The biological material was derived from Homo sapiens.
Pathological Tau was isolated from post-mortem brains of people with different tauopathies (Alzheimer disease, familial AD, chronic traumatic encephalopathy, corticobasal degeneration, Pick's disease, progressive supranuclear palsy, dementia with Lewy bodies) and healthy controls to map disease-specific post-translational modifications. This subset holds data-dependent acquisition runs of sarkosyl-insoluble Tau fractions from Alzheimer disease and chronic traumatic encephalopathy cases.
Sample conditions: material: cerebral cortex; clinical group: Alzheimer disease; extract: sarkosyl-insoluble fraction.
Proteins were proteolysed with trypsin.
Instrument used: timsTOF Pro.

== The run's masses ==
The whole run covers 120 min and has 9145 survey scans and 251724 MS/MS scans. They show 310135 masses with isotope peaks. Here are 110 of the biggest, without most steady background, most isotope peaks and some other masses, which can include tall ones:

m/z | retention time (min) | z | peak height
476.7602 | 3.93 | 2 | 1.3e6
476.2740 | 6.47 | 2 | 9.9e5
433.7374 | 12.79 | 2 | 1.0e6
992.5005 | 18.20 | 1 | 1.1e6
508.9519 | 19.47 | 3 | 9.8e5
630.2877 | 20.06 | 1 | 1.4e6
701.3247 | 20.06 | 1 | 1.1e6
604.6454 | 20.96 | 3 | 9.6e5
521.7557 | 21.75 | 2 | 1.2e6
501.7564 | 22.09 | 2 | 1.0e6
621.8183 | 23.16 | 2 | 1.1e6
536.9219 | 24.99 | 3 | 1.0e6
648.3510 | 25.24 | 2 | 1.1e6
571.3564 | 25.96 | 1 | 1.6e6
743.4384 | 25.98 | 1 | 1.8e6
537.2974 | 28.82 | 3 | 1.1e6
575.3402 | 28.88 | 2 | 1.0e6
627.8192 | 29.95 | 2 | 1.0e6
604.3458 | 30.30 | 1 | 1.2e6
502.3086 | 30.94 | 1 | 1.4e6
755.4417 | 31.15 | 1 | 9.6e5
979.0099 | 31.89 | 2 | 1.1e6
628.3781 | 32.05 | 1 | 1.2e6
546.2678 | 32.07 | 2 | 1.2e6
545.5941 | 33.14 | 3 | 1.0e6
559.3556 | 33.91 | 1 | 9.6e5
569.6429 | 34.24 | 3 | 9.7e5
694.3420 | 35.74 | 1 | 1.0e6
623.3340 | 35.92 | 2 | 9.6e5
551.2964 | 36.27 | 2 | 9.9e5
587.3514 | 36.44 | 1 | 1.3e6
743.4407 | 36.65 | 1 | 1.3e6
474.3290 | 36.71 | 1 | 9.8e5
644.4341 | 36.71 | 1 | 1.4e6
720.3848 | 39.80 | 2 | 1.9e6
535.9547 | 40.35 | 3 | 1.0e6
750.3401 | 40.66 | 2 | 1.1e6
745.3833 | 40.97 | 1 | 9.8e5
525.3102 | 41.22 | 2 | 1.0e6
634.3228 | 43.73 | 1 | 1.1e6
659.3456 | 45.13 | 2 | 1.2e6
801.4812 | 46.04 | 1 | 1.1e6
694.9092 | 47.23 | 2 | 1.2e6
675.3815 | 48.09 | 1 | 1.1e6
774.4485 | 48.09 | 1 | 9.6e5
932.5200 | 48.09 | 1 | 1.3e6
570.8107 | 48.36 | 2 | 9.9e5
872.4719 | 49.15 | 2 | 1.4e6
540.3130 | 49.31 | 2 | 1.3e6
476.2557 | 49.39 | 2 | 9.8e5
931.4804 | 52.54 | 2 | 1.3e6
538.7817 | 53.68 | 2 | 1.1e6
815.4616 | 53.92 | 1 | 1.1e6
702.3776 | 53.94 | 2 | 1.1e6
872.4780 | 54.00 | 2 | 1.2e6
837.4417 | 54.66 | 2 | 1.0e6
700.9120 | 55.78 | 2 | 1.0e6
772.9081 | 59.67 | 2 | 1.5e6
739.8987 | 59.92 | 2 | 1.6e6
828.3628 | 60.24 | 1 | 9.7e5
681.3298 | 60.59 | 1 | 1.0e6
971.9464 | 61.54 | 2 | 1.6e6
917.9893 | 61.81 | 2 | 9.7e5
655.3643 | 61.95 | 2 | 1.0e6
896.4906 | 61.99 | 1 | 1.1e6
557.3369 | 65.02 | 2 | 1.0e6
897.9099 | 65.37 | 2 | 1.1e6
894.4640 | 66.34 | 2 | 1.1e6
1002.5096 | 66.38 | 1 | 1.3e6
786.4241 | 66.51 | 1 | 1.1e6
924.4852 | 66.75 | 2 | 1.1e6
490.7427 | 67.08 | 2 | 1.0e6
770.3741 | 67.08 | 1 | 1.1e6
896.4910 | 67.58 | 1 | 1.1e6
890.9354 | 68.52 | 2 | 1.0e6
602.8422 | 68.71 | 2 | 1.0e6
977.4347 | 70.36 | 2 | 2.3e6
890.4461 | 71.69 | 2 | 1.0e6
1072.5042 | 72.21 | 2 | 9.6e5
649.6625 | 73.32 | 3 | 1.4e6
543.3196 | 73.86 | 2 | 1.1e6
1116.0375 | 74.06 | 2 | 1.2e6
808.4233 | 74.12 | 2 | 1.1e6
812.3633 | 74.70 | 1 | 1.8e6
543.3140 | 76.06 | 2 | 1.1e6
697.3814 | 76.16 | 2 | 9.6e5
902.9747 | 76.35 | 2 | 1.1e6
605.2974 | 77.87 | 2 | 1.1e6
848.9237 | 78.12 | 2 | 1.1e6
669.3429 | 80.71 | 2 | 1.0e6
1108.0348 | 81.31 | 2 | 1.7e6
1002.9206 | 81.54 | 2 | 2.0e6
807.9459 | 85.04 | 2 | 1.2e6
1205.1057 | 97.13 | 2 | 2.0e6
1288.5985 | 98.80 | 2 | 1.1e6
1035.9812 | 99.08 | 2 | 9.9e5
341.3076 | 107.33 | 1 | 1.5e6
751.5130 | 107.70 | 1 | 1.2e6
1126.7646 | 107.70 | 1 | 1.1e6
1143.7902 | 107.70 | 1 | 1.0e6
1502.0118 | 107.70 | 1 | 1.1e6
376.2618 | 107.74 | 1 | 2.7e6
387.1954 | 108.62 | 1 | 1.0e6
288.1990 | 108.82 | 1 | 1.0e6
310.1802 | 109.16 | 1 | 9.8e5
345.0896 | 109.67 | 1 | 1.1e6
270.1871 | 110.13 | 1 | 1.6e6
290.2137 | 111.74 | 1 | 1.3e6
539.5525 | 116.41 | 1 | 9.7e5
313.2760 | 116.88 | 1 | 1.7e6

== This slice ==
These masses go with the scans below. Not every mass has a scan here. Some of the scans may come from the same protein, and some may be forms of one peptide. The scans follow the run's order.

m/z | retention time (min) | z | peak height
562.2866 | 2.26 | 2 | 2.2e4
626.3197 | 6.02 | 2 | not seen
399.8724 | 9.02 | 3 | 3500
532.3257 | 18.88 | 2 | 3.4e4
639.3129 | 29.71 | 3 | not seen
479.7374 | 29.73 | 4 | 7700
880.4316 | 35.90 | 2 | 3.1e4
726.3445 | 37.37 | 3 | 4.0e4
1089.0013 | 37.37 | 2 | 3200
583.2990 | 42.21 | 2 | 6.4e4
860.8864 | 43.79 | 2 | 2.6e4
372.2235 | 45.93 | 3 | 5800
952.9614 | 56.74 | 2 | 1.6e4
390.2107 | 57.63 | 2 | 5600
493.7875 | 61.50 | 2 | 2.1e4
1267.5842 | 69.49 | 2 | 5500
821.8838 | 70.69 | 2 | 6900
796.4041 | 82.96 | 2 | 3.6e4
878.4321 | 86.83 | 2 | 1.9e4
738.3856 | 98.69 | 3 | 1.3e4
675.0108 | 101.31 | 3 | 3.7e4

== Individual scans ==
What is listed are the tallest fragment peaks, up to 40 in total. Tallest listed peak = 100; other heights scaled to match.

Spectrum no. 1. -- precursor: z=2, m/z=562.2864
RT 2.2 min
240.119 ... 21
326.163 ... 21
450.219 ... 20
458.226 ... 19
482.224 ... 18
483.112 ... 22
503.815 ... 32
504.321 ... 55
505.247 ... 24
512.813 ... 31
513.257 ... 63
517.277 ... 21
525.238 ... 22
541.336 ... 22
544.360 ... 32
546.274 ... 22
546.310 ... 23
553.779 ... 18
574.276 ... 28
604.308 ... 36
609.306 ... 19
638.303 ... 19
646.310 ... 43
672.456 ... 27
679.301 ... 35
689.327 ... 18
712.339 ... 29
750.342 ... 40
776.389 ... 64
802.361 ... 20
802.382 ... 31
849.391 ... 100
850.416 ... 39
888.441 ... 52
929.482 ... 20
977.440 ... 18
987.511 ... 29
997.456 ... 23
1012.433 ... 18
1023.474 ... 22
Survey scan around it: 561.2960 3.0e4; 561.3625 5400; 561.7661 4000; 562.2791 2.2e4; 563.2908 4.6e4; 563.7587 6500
Plausible peptides: {"HGPNVC(+71.04)AVQK": "very high"}
From: Transforming growth factor-beta-induced protein ig-h3 (TGFBI, Q15582)
Peak identities: {"849.391": "b8", "750.342": "b7", "679.301": "b6", "505.247": "b5", "929.482": "y8", "977.440": "b9", "553.779": "parent-17^2+"}

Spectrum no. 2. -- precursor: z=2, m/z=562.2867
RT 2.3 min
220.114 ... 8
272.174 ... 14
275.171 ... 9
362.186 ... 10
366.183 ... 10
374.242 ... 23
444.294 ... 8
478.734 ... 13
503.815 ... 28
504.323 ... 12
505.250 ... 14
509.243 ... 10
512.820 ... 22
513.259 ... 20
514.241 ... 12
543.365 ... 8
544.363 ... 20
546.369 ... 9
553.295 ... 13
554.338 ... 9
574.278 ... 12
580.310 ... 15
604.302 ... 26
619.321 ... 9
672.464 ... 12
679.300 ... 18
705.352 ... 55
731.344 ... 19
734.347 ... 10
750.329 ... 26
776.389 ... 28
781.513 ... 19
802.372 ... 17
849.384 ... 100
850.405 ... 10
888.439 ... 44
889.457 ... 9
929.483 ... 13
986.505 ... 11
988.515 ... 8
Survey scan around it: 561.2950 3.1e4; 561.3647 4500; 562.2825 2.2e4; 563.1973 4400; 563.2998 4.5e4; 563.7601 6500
Same precursor as scan 1 and at about the same time. Recurring here: scan 1's b5, b6, b7 and y8.
Plausible peptides: {"HGPNVC(+71.04)AVQK": "very high"}
From: Transforming growth factor-beta-induced protein ig-h3 (TGFBI, Q15582)
Peak identities: {"750.329": "b7", "374.242": "y3", "679.300": "b6", "505.250": "b5", "929.483": "y8", "986.505": "y9", "619.321": "y5", "275.171": "y2"}

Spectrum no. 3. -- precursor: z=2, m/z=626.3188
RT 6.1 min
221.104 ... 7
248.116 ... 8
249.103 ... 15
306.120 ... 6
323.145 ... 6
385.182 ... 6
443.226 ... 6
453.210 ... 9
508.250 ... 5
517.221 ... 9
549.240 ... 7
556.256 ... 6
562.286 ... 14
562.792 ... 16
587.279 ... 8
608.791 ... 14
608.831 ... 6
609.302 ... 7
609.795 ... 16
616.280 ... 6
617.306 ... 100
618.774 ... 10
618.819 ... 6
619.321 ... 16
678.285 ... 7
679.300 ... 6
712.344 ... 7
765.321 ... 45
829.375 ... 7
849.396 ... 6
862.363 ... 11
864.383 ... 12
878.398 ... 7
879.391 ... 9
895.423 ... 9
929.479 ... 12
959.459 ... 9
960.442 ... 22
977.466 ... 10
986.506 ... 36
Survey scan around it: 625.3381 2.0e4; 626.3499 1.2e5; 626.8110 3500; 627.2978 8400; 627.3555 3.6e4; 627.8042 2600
Compared with scan 2, the neutral mass is about 128.06 Da heavier. Shared peaks include that scan's y5, y8 and y9. Moved by the same mass: that scan's b7 to 878.398 (b8 here).
Plausible peptides: {"QHGPNVC(+71.04)AVQK": "very high"}
From: Transforming growth factor-beta-induced protein ig-h3 (TGFBI, Q15582)
Peak identities: {"617.306": "parent-18^2+", "986.506": "y9", "619.321": "y5", "562.792": "y10^2+ iso1", "562.286": "y10^2+", "929.479": "y8", "977.466": "b9", "248.116": "b2-18", "878.398": "b8", "556.256": "internal PNVC(+71.04)A", "616.280": "b6-17", "306.120": "b3-17", "323.145": "b3"}
Likely interfering peptide: GSGSTVSEAEC(+71.04)R [z=2] - y4 549.240, y5 678.285, y6 765.321, y7 864.383

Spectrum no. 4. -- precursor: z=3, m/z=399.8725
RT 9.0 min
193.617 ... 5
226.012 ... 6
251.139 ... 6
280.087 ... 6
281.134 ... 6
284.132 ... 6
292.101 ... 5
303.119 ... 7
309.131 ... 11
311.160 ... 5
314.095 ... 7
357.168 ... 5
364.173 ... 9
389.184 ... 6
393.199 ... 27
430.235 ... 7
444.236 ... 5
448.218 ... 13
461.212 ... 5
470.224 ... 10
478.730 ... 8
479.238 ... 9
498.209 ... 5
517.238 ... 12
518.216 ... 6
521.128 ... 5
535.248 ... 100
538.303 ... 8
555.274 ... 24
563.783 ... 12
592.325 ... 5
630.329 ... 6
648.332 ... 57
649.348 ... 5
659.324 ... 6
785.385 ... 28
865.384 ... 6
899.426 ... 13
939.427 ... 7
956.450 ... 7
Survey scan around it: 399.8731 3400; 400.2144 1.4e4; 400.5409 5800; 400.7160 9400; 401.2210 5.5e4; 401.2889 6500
Plausible peptides: {"AGLGNHLSGSER": "very high"}
From: Transforming growth factor-beta-induced protein ig-h3 (TGFBI, Q15582)
Peak identities: {"535.248": "y5", "648.332": "y6", "785.385": "y7", "393.199": "y7^2+", "555.274": "y11-17^2+", "448.218": "y4", "899.426": "y8", "517.238": "y5-18", "563.783": "y11^2+", "309.131": "internal GNH", "478.730": "y9^2+", "939.427": "y9-17", "956.450": "y9", "518.216": "y5-17"}

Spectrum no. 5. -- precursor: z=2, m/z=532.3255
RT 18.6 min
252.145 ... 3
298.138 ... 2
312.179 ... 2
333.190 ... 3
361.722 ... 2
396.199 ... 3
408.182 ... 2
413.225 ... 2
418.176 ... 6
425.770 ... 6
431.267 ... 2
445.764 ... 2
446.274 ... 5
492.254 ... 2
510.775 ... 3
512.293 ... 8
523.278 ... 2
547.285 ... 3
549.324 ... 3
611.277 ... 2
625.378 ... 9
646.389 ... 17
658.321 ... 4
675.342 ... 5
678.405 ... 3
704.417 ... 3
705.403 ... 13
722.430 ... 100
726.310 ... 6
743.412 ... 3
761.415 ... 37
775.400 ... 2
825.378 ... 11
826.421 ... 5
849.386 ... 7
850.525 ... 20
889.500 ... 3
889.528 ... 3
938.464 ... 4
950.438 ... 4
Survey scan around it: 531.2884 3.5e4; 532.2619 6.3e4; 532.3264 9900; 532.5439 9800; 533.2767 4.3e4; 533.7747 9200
Plausible peptides: {"NVKPLVTHR": "very high"}
From: Sorbitol dehydrogenase (SORD, Q00796)
Peak identities: {"722.430": "y6", "850.525": "y7", "705.403": "y6-17", "625.378": "y5", "512.293": "y4", "425.770": "y7^2+", "704.417": "y6-18", "396.199": "y3-17", "889.528": "b8", "413.225": "y3", "312.179": "y2", "361.722": "y6^2+"}

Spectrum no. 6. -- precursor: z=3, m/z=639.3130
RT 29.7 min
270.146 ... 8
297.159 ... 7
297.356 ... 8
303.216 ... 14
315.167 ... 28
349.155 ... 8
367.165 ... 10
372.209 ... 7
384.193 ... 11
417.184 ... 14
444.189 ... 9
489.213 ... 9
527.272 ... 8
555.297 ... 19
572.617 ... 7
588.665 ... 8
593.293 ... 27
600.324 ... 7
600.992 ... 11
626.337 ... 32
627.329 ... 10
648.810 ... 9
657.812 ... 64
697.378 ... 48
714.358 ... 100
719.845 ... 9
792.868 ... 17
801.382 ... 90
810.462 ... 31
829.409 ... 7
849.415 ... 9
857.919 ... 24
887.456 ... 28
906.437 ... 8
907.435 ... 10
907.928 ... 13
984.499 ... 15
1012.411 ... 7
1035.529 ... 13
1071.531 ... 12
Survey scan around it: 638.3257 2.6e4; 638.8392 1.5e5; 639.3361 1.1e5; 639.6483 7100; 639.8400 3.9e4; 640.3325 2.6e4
Plausible peptides: {"NSLC(+71.04)IENSC(+71.04)IAAHDKR": "very high"}
From: Transforming growth factor-beta-induced protein ig-h3 (TGFBI, Q15582)
Peak identities: {"714.358": "y12^2+", "801.382": "y13^2+", "657.812": "y11^2+", "697.378": "y6", "626.337": "y5", "810.462": "y7", "315.167": "b3", "593.293": "y10^2+", "857.919": "y14^2+", "555.297": "y4", "792.868": "y13-17^2+", "984.499": "y8", "303.216": "y2", "1071.531": "y9", "648.810": "y11-18^2+", "489.213": "b4", "849.415": "y14-17^2+", "527.272": "y9-18^2+", "297.159": "b3-18"}

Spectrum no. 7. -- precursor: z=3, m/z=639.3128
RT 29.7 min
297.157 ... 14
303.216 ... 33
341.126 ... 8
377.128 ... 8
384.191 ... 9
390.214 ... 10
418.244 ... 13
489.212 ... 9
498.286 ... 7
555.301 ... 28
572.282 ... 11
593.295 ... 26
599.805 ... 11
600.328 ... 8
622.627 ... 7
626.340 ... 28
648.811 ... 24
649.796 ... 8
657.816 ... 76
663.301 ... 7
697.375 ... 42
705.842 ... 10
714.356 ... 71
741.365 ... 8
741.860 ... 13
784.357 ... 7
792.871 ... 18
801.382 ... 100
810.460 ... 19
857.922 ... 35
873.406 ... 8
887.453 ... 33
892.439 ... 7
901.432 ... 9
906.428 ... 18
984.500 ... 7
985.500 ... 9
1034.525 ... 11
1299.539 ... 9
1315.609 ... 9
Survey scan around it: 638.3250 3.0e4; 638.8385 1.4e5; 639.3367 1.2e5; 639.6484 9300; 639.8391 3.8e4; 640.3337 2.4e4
Same precursor as scan 6 and at about the same time. Recurring here: scan 6's y6, y7, y8, y10^2+, y11^2+, y12^2+, y13^2+ and y14^2+.
Plausible peptides: {"NSLC(+71.04)IENSC(+71.04)IAAHDKR": "very high"}
From: Transforming growth factor-beta-induced protein ig-h3 (TGFBI, Q15582)
Peak identities: {"801.382": "y13^2+", "657.816": "y11^2+", "714.356": "y12^2+", "697.375": "y6", "857.922": "y14^2+", "303.216": "y2", "555.301": "y4", "626.340": "y5", "593.295": "y10^2+", "648.811": "y11-18^2+", "810.460": "y7", "792.871": "y13-17^2+", "297.157": "b3-18", "418.244": "y3", "572.282": "y14^3+", "705.842": "y12-17^2+", "901.432": "y15^2+", "489.212": "b4", "984.500": "y8", "892.439": "y15-18^2+"}

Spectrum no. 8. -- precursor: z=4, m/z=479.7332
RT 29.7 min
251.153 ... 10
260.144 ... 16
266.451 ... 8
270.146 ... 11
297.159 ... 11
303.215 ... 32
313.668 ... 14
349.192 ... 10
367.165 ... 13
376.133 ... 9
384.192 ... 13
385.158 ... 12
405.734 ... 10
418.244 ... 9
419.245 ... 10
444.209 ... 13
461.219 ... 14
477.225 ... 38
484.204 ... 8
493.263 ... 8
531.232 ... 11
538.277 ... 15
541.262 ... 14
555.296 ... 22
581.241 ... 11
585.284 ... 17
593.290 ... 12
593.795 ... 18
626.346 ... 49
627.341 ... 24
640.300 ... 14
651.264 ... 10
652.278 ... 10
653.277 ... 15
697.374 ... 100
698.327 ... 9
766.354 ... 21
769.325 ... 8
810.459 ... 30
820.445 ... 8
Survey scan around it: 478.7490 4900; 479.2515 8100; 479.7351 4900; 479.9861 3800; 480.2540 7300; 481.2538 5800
The same neutral mass as scan 7, at another charge and at about the same time. The peaks in common include scan 7's y2, y3, y4, y5, y6, y7 and y10^2+.
Plausible peptides: {"NSLC(+71.04)IENSC(+71.04)IAAHDKR": "high"}
From: Transforming growth factor-beta-induced protein ig-h3 (TGFBI, Q15582)
Peak identities: {"697.374": "y6", "626.346": "y5", "303.215": "y2", "810.459": "y7", "555.296": "y4", "593.795": "y10^2+ iso1", "538.277": "y4-17", "313.668": "y5^2+", "444.209": "internal IENS", "593.290": "y10^2+", "297.159": "b3-18", "405.734": "y7^2+", "349.192": "y6^2+", "418.244": "y3"}

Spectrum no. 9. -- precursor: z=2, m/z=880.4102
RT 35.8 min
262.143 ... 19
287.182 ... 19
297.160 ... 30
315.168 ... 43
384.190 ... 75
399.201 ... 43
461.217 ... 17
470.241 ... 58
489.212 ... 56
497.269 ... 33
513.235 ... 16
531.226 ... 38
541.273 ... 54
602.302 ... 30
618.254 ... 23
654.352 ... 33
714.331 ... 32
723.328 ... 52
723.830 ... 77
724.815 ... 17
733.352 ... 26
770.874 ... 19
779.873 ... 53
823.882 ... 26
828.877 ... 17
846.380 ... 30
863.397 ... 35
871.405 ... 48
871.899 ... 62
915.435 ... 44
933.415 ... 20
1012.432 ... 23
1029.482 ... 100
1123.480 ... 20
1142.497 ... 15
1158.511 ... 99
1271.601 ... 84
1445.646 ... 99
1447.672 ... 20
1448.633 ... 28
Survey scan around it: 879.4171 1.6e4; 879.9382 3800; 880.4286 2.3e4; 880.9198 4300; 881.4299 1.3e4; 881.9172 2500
Against scan 8, the neutral mass is about 156.10 Da lighter. Shifted by that mass: scan 8's y3 to 262.143 (y2 here), y4 to 399.201 (y3 here), y5 to 470.241 (y4 here), y6 to 541.273 (y5 here), y7 to 654.352 (y6 here).
Plausible peptides: {"NSLC(+71.04)IENSC(+71.04)IAAHDK": "very high"}
From: Transforming growth factor-beta-induced protein ig-h3 (TGFBI, Q15582)
Peak identities: {"1029.482": "y9", "1158.511": "y10", "1445.646": "y12", "1271.601": "y11", "723.830": "y12^2+ iso1", "871.899": "parent-17^2+", "470.241": "y4", "489.212": "b4", "541.273": "y5", "779.873": "y13^2+", "723.328": "y12^2+", "871.405": "parent-18^2+", "915.435": "y8", "399.201": "y3", "315.168": "b3", "531.226": "internal C(+71.04)IEN", "654.352": "y6", "714.331": "y12-18^2+", "602.302": "b5", "297.160": "b3-18", "1012.432": "y9-17", "262.143": "y2", "770.874": "y13-18^2+", "461.217": "a4"}

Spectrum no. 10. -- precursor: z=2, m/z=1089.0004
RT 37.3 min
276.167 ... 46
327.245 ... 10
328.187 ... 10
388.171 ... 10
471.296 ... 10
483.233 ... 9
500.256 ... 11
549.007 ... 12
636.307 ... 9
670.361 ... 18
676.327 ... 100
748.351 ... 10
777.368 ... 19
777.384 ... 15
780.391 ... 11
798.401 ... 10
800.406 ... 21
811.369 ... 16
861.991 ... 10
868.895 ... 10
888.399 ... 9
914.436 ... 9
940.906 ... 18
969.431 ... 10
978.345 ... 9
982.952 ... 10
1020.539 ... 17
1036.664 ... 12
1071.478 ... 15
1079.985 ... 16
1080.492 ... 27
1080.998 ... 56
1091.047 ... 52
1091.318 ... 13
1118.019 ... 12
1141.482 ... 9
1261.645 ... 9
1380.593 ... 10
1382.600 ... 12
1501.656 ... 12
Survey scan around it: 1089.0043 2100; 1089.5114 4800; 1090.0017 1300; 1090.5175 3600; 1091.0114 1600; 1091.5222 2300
Plausible peptides: {"LQAQDAGIYEC(+71.04)HTPSTDTR": "high"}
From: Immunoglobulin superfamily member 8 (IGSF8, Q969P0)
Peak identities: {"676.327": "y6", "1080.998": "parent-17^2+ iso1", "276.167": "y2", "1080.492": "parent-17^2+", "777.368": "y7", "811.369": "y14^2+", "1079.985": "parent-18^2+", "1382.600": "b12-18", "1501.656": "b13", "780.391": "b8-17", "1380.593": "y11", "868.895": "y15^2+", "914.436": "y8"}

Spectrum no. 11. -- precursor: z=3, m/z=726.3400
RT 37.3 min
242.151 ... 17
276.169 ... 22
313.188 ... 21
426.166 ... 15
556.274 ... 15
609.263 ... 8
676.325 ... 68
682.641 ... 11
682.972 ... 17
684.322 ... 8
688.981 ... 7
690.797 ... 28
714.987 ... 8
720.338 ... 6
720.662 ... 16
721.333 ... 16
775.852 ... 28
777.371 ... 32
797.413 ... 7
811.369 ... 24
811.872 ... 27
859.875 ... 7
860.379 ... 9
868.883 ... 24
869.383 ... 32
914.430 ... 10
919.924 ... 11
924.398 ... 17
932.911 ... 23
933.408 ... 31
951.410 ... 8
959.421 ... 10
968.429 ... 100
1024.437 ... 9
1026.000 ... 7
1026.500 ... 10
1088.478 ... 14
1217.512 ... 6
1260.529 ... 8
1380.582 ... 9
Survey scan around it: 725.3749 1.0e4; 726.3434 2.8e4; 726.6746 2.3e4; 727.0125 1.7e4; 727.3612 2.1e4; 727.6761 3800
Same neutral mass as scan 10, in a different charge state and at about the same time. Recurring here: that scan's y2, y6, y7, y8, y11, y14^2+ and y15^2+.
Plausible peptides: {"LQAQDAGIYEC(+71.04)HTPSTDTR": "very high"}
From: Immunoglobulin superfamily member 8 (IGSF8, Q969P0)
Peak identities: {"968.429": "y17^2+", "676.325": "y6", "777.371": "y7", "869.383": "y15^2+ iso1", "933.408": "y16^2+ iso1", "690.797": "y11^2+", "775.852": "y13^2+", "811.872": "y14^2+ iso1", "811.369": "y14^2+", "868.883": "y15^2+", "932.911": "y16^2+", "276.169": "y2", "313.188": "b3", "924.398": "y16-17^2+", "242.151": "b2", "720.662": "parent-17^3+", "556.274": "b5", "1088.478": "y9", "914.430": "y8", "959.421": "y17-18^2+", "1380.582": "y11", "860.379": "y15-17^2+", "684.322": "b7", "951.410": "b17^2+", "609.263": "y10^2+", "859.875": "y15-18^2+", "797.413": "b8", "1217.512": "y10", "720.338": "parent-18^3+"}

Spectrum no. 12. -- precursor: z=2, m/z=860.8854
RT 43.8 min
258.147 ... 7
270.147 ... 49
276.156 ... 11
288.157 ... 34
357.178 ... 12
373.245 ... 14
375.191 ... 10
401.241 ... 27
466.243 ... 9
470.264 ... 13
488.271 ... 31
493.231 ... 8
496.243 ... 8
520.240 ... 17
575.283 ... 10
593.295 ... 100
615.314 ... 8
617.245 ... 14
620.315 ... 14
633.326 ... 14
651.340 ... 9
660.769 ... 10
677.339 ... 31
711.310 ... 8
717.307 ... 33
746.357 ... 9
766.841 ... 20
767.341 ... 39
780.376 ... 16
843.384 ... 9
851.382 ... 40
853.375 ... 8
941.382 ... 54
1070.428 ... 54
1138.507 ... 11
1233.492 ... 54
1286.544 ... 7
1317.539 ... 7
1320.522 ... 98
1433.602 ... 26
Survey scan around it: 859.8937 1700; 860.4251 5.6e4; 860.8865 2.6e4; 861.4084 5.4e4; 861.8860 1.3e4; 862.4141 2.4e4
Plausible peptides: {"STVISYEC(+71.04)C(+71.04)PGYEK": "very high"}
From: Transforming growth factor-beta-induced protein ig-h3 (TGFBI, Q15582)
Peak identities: {"593.295": "y5", "1320.522": "y10", "1070.428": "y8", "941.382": "y7", "1233.492": "y9", "270.147": "b3-18", "767.341": "y6", "288.157": "b3", "717.307": "y11^2+", "488.271": "b5", "401.241": "b4", "1433.602": "y11", "766.841": "y12^2+", "780.376": "b7", "633.326": "b6-18", "373.245": "a4", "617.245": "y9^2+", "470.264": "b5-18", "276.156": "y2", "575.283": "y5-18", "660.769": "y10^2+", "651.340": "b6", "496.243": "y4", "493.231": "internal ISYE", "258.147": "y2-18"}

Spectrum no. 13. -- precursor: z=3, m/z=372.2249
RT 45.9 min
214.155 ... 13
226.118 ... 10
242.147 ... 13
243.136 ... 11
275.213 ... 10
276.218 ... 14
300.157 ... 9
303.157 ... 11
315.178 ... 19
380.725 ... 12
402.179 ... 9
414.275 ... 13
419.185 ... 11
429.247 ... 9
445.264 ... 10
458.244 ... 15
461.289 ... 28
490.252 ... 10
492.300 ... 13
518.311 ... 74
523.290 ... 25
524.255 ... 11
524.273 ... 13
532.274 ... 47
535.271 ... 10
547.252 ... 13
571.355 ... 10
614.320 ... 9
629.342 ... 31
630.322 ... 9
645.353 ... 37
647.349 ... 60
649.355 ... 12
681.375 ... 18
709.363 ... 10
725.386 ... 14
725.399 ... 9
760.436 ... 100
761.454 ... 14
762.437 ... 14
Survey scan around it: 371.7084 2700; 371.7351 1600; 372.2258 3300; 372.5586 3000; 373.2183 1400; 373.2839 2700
Plausible peptides: {"IQILEGWKK": "very high"}
From: NAD(P)H dehydrogenase [quinone] 1 (NQO1, P15559)
Peak identities: {"760.436": "y6", "518.311": "y4", "647.349": "y5", "629.342": "y5-18", "461.289": "y3", "315.178": "y5-18^2+", "242.147": "b2", "214.155": "a2", "380.725": "y6^2+", "243.136": "internal LE", "275.213": "y2", "300.157": "internal LEG", "630.322": "y5-17"}

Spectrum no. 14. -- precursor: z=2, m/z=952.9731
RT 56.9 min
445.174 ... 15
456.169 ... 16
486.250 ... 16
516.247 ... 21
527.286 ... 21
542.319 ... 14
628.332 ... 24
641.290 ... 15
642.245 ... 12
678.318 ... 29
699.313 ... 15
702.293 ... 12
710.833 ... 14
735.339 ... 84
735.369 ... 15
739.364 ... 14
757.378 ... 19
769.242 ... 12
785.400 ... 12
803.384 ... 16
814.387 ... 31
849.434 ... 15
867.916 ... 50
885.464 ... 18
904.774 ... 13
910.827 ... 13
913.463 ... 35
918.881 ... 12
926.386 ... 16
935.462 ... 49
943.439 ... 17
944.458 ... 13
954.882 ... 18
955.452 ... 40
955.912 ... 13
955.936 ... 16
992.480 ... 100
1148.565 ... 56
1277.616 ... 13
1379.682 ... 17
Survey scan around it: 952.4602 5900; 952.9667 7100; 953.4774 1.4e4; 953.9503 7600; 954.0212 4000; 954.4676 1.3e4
Plausible peptides: {"VAQLDTEGVGSLGPGYEGR": "very high"}
From: Immunoglobulin superfamily member 8 (IGSF8, Q969P0)
Peak identities: {"992.480": "y10", "735.339": "y7", "1148.565": "y12", "867.916": "y17^2+", "935.462": "y9", "913.463": "b9", "814.387": "b8", "678.318": "y6", "628.332": "b6", "527.286": "b5", "757.378": "b7", "885.464": "a9", "739.364": "b7-18", "1277.616": "y13", "944.458": "parent-17^2+"}

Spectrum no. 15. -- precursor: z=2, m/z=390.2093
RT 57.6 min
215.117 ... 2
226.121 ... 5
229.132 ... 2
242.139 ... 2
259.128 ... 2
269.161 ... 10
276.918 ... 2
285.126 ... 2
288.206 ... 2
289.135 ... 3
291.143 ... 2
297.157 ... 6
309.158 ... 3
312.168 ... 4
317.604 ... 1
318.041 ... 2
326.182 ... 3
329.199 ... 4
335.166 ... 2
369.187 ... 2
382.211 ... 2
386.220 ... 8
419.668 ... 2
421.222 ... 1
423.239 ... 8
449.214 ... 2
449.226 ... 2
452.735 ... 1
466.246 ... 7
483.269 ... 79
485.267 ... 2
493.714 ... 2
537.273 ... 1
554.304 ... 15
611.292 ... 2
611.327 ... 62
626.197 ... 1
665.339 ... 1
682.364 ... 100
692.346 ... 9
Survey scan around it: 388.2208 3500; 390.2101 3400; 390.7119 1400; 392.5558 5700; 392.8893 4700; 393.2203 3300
Plausible peptides: {"PAGAPGPGR": "very high"}
From: Immunoglobulin superfamily member 8 (IGSF8, Q969P0)
Peak identities: {"682.364": "y8", "483.269": "y5", "611.327": "y7", "554.304": "y6", "269.161": "a4", "386.220": "y4", "466.246": "y5-17", "297.157": "b4", "226.121": "b3", "312.168": "y3-17", "329.199": "y3", "309.158": "internal PGPG", "242.139": "y5^2+", "369.187": "y4-17", "215.117": "y2-17", "665.339": "y8-17", "537.273": "y6-17"}

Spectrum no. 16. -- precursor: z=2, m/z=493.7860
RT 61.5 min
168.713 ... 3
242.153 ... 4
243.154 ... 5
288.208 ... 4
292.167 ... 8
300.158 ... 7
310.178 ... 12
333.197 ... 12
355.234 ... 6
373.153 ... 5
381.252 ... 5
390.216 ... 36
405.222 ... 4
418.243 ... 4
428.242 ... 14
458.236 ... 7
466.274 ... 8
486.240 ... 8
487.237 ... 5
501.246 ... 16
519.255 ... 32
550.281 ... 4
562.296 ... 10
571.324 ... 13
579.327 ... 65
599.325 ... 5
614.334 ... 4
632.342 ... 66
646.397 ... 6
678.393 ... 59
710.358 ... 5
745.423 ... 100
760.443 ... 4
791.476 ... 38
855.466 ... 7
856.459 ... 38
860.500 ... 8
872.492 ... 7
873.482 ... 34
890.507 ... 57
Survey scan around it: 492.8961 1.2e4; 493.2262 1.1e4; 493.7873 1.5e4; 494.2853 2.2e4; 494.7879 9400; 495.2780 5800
Compared with scan 13, the neutral mass is about 128.10 Da lighter. Recurring here: scan 13's b2. Shifted by that mass: that scan's y3 to 333.197 (y2 here), y4 to 390.216 (y3 here), y5 to 519.255 (y4 here), y6 to 632.342 (y5 here).
Plausible peptides: {"IQILEGWK": "very high"}
From: NAD(P)H dehydrogenase [quinone] 1 (NQO1, P15559)
Peak identities: {"745.423": "y6", "632.342": "y5", "856.459": "y7-17", "390.216": "y3", "873.482": "y7", "519.255": "y4", "501.246": "y4-18", "428.242": "y7-18^2+", "333.197": "y2", "855.466": "y7-18", "300.158": "internal LEG", "355.234": "b3", "373.153": "internal EGW", "614.334": "y5-18", "242.153": "b2"}

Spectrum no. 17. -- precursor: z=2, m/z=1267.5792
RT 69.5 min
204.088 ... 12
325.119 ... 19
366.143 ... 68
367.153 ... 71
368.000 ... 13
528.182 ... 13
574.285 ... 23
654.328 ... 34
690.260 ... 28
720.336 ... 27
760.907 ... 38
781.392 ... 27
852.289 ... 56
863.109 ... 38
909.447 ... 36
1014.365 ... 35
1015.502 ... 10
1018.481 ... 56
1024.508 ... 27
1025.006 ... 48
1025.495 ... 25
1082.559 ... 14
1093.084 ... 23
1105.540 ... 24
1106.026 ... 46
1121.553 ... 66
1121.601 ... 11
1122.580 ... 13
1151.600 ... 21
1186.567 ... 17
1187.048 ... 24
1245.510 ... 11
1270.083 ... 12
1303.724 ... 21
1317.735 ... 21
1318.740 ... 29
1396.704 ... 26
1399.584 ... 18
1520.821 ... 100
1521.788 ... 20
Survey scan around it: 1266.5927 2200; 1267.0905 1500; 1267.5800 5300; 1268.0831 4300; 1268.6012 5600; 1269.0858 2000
Plausible peptides: unassigned

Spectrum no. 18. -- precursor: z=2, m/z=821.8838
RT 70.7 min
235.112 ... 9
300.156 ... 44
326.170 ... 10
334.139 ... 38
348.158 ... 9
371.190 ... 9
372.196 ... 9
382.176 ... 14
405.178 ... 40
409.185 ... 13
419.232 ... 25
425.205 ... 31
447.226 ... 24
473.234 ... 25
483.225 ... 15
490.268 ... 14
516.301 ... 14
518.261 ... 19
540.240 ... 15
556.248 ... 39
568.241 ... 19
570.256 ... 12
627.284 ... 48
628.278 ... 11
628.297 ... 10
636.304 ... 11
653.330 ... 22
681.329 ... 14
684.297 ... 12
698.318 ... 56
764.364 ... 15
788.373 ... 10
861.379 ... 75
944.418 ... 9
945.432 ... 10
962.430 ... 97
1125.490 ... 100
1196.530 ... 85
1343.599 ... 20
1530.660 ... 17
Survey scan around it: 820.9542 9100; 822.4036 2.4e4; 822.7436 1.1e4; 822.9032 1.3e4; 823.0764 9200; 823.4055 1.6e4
Plausible peptides: {"IGEFAYTYAAMYDK": "very high"}
From: NAD(P)H dehydrogenase [quinone] 1 (NQO1, P15559)
Peak identities: {"1125.490": "y9", "962.430": "y8", "1196.530": "y10", "861.379": "y7", "698.318": "y6", "627.284": "y5", "300.156": "b3", "405.178": "internal GEFA", "556.248": "y4", "334.139": "internal GEF", "425.205": "y3", "419.232": "a4", "447.226": "b4", "653.330": "a6", "1343.599": "y11", "518.261": "b5", "764.364": "b7-18", "483.225": "internal FAYT", "490.268": "a5", "382.176": "internal FAY", "681.329": "b6", "945.432": "b8", "944.418": "y8-18", "348.158": "internal EFA"}

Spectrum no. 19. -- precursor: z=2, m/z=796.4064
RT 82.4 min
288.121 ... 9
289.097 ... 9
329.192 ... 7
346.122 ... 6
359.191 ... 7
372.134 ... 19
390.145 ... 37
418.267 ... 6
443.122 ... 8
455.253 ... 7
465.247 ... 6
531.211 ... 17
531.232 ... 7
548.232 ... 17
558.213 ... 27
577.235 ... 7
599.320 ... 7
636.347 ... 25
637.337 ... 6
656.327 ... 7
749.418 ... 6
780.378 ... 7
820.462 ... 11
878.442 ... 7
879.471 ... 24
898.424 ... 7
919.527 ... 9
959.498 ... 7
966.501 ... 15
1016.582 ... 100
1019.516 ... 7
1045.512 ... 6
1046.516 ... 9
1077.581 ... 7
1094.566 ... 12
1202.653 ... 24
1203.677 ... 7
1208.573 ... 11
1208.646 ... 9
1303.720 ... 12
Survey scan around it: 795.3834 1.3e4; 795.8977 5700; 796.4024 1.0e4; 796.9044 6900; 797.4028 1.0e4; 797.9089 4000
Plausible peptides: {"C(+71.04)NTWPVAISMLASK": "very high"}
From: Sorbitol dehydrogenase (SORD, Q00796)
Peak identities: {"1016.582": "y10", "390.145": "b3", "558.213": "b4-18", "636.347": "y6", "1202.653": "y11", "372.134": "b3-18", "1303.720": "y12", "820.462": "y8", "919.527": "y9", "289.097": "b2", "599.320": "internal PVAISM", "749.418": "y7", "418.267": "y4"}

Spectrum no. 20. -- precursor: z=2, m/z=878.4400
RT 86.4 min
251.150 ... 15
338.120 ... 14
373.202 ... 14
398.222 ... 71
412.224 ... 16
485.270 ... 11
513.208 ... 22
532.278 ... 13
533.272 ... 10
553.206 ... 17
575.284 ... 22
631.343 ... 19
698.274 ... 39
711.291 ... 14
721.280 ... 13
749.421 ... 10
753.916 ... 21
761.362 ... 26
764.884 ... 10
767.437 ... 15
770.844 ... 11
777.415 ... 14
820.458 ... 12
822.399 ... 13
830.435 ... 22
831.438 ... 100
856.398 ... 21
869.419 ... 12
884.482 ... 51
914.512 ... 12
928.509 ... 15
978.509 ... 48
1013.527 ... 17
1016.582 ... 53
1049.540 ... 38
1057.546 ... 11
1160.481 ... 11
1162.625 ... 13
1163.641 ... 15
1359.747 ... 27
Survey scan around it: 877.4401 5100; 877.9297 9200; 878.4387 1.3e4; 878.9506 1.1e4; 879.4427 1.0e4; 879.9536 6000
Plausible peptides: {"YC(+71.04)NTWPVAISMLASK at M+1": "high"}
From: Sorbitol dehydrogenase (SORD, Q00796)
Peak identities: {"1016.582": "y10", "553.206": "b4", "338.120": "b2", "532.278": "y5-17", "721.280": "b5-18", "820.458": "y8", "869.419": "parent-17^2+", "749.421": "y7"}

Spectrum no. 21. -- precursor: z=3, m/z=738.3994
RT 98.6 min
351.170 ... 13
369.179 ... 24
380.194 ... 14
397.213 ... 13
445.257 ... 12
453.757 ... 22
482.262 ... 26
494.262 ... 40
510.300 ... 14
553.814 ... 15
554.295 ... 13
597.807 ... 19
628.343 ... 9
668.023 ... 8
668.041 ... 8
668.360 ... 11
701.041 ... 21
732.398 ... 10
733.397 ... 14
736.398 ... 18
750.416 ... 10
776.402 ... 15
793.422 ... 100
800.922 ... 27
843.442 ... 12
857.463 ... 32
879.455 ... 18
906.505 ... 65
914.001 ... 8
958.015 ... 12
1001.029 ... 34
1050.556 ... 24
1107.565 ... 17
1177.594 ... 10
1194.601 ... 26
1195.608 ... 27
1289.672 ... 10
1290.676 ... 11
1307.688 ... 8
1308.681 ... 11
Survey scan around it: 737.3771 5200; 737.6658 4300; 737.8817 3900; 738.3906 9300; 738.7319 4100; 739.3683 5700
Plausible peptides: unidentified

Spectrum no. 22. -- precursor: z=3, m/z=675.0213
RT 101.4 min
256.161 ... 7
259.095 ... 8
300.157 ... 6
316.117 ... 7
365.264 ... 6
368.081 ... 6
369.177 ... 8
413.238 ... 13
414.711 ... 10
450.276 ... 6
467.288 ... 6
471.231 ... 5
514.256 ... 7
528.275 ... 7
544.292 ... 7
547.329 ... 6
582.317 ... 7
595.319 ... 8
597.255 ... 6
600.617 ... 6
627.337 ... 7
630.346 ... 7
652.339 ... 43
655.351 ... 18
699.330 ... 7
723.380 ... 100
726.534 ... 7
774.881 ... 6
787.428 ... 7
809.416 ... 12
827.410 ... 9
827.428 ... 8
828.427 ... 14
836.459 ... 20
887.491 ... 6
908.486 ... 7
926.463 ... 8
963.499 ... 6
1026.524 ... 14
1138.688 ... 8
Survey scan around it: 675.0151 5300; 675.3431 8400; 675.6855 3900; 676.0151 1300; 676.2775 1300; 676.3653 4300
Plausible peptides: {"EEGVVLEAVAW(+3.99)LAGGTVYR": "high"}
From: Immunoglobulin superfamily member 8 (IGSF8, Q969P0)
Peak identities: {"723.380": "y7", "652.339": "y6", "836.459": "y8", "1026.524": "y9", "413.238": "internal VLEA", "809.416": "b8-18", "827.410": "b8", "595.319": "y5", "259.095": "b2", "514.256": "b5", "316.117": "b3", "627.337": "b6", "908.486": "b9-18", "300.157": "internal EAV"}

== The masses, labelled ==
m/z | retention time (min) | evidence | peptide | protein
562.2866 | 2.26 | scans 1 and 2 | HGPNVC(+71.04)AVQK | TGFBI
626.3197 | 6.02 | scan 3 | QHGPNVC(+71.04)AVQK | TGFBI
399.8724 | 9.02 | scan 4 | AGLGNHLSGSER | TGFBI
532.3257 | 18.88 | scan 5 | NVKPLVTHR | SORD
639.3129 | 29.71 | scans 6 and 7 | NSLC(+71.04)IENSC(+71.04)IAAHDKR | TGFBI
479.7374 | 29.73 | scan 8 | NSLC(+71.04)IENSC(+71.04)IAAHDKR | TGFBI
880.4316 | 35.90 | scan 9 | NSLC(+71.04)IENSC(+71.04)IAAHDK | TGFBI
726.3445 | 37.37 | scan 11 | LQAQDAGIYEC(+71.04)HTPSTDTR | IGSF8
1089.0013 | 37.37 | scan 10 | LQAQDAGIYEC(+71.04)HTPSTDTR | IGSF8
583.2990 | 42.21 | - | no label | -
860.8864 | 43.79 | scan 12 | STVISYEC(+71.04)C(+71.04)PGYEK | TGFBI
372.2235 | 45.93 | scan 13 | IQILEGWKK | NQO1
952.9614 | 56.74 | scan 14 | VAQLDTEGVGSLGPGYEGR | IGSF8
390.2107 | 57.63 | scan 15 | PAGAPGPGR | IGSF8
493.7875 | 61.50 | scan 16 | IQILEGWK | NQO1
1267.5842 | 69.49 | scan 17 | no label | -
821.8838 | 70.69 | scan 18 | IGEFAYTYAAMYDK | NQO1
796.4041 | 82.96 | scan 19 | C(+71.04)NTWPVAISMLASK | SORD
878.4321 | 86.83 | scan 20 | YC(+71.04)NTWPVAISMLASK at M+1 | SORD
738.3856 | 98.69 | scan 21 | no label | -
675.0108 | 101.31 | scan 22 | EEGVVLEAVAW(+3.99)LAGGTVYR | IGSF8

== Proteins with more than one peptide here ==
- Scans 1, 2, 3, 4, 6, 7, 8, 9 and 12: 6 peptides of Transforming growth factor-beta-induced protein ig-h3 (TGFBI, Q15582). These scans cover residues 43-53, 77-90, 398-409 and 470-485 of its 683 residues.
- Scans 5, 19 and 20: 3 peptides of Sorbitol dehydrogenase (SORD, Q00796). These scans cover residues 300-314 and 317-325 of its 357 residues.
- Scans 10, 11, 14, 15 and 22: 4 peptides of Immunoglobulin superfamily member 8 (IGSF8, Q969P0). These scans cover residues 117-135, 349-357, 359-377 and 436-454 of its 613 residues.
- Scans 13, 16 and 18: 3 peptides of NAD(P)H dehydrogenase [quinone] 1 (NQO1, P15559). These scans cover residues 122-135 and 202-210 of its 274 residues.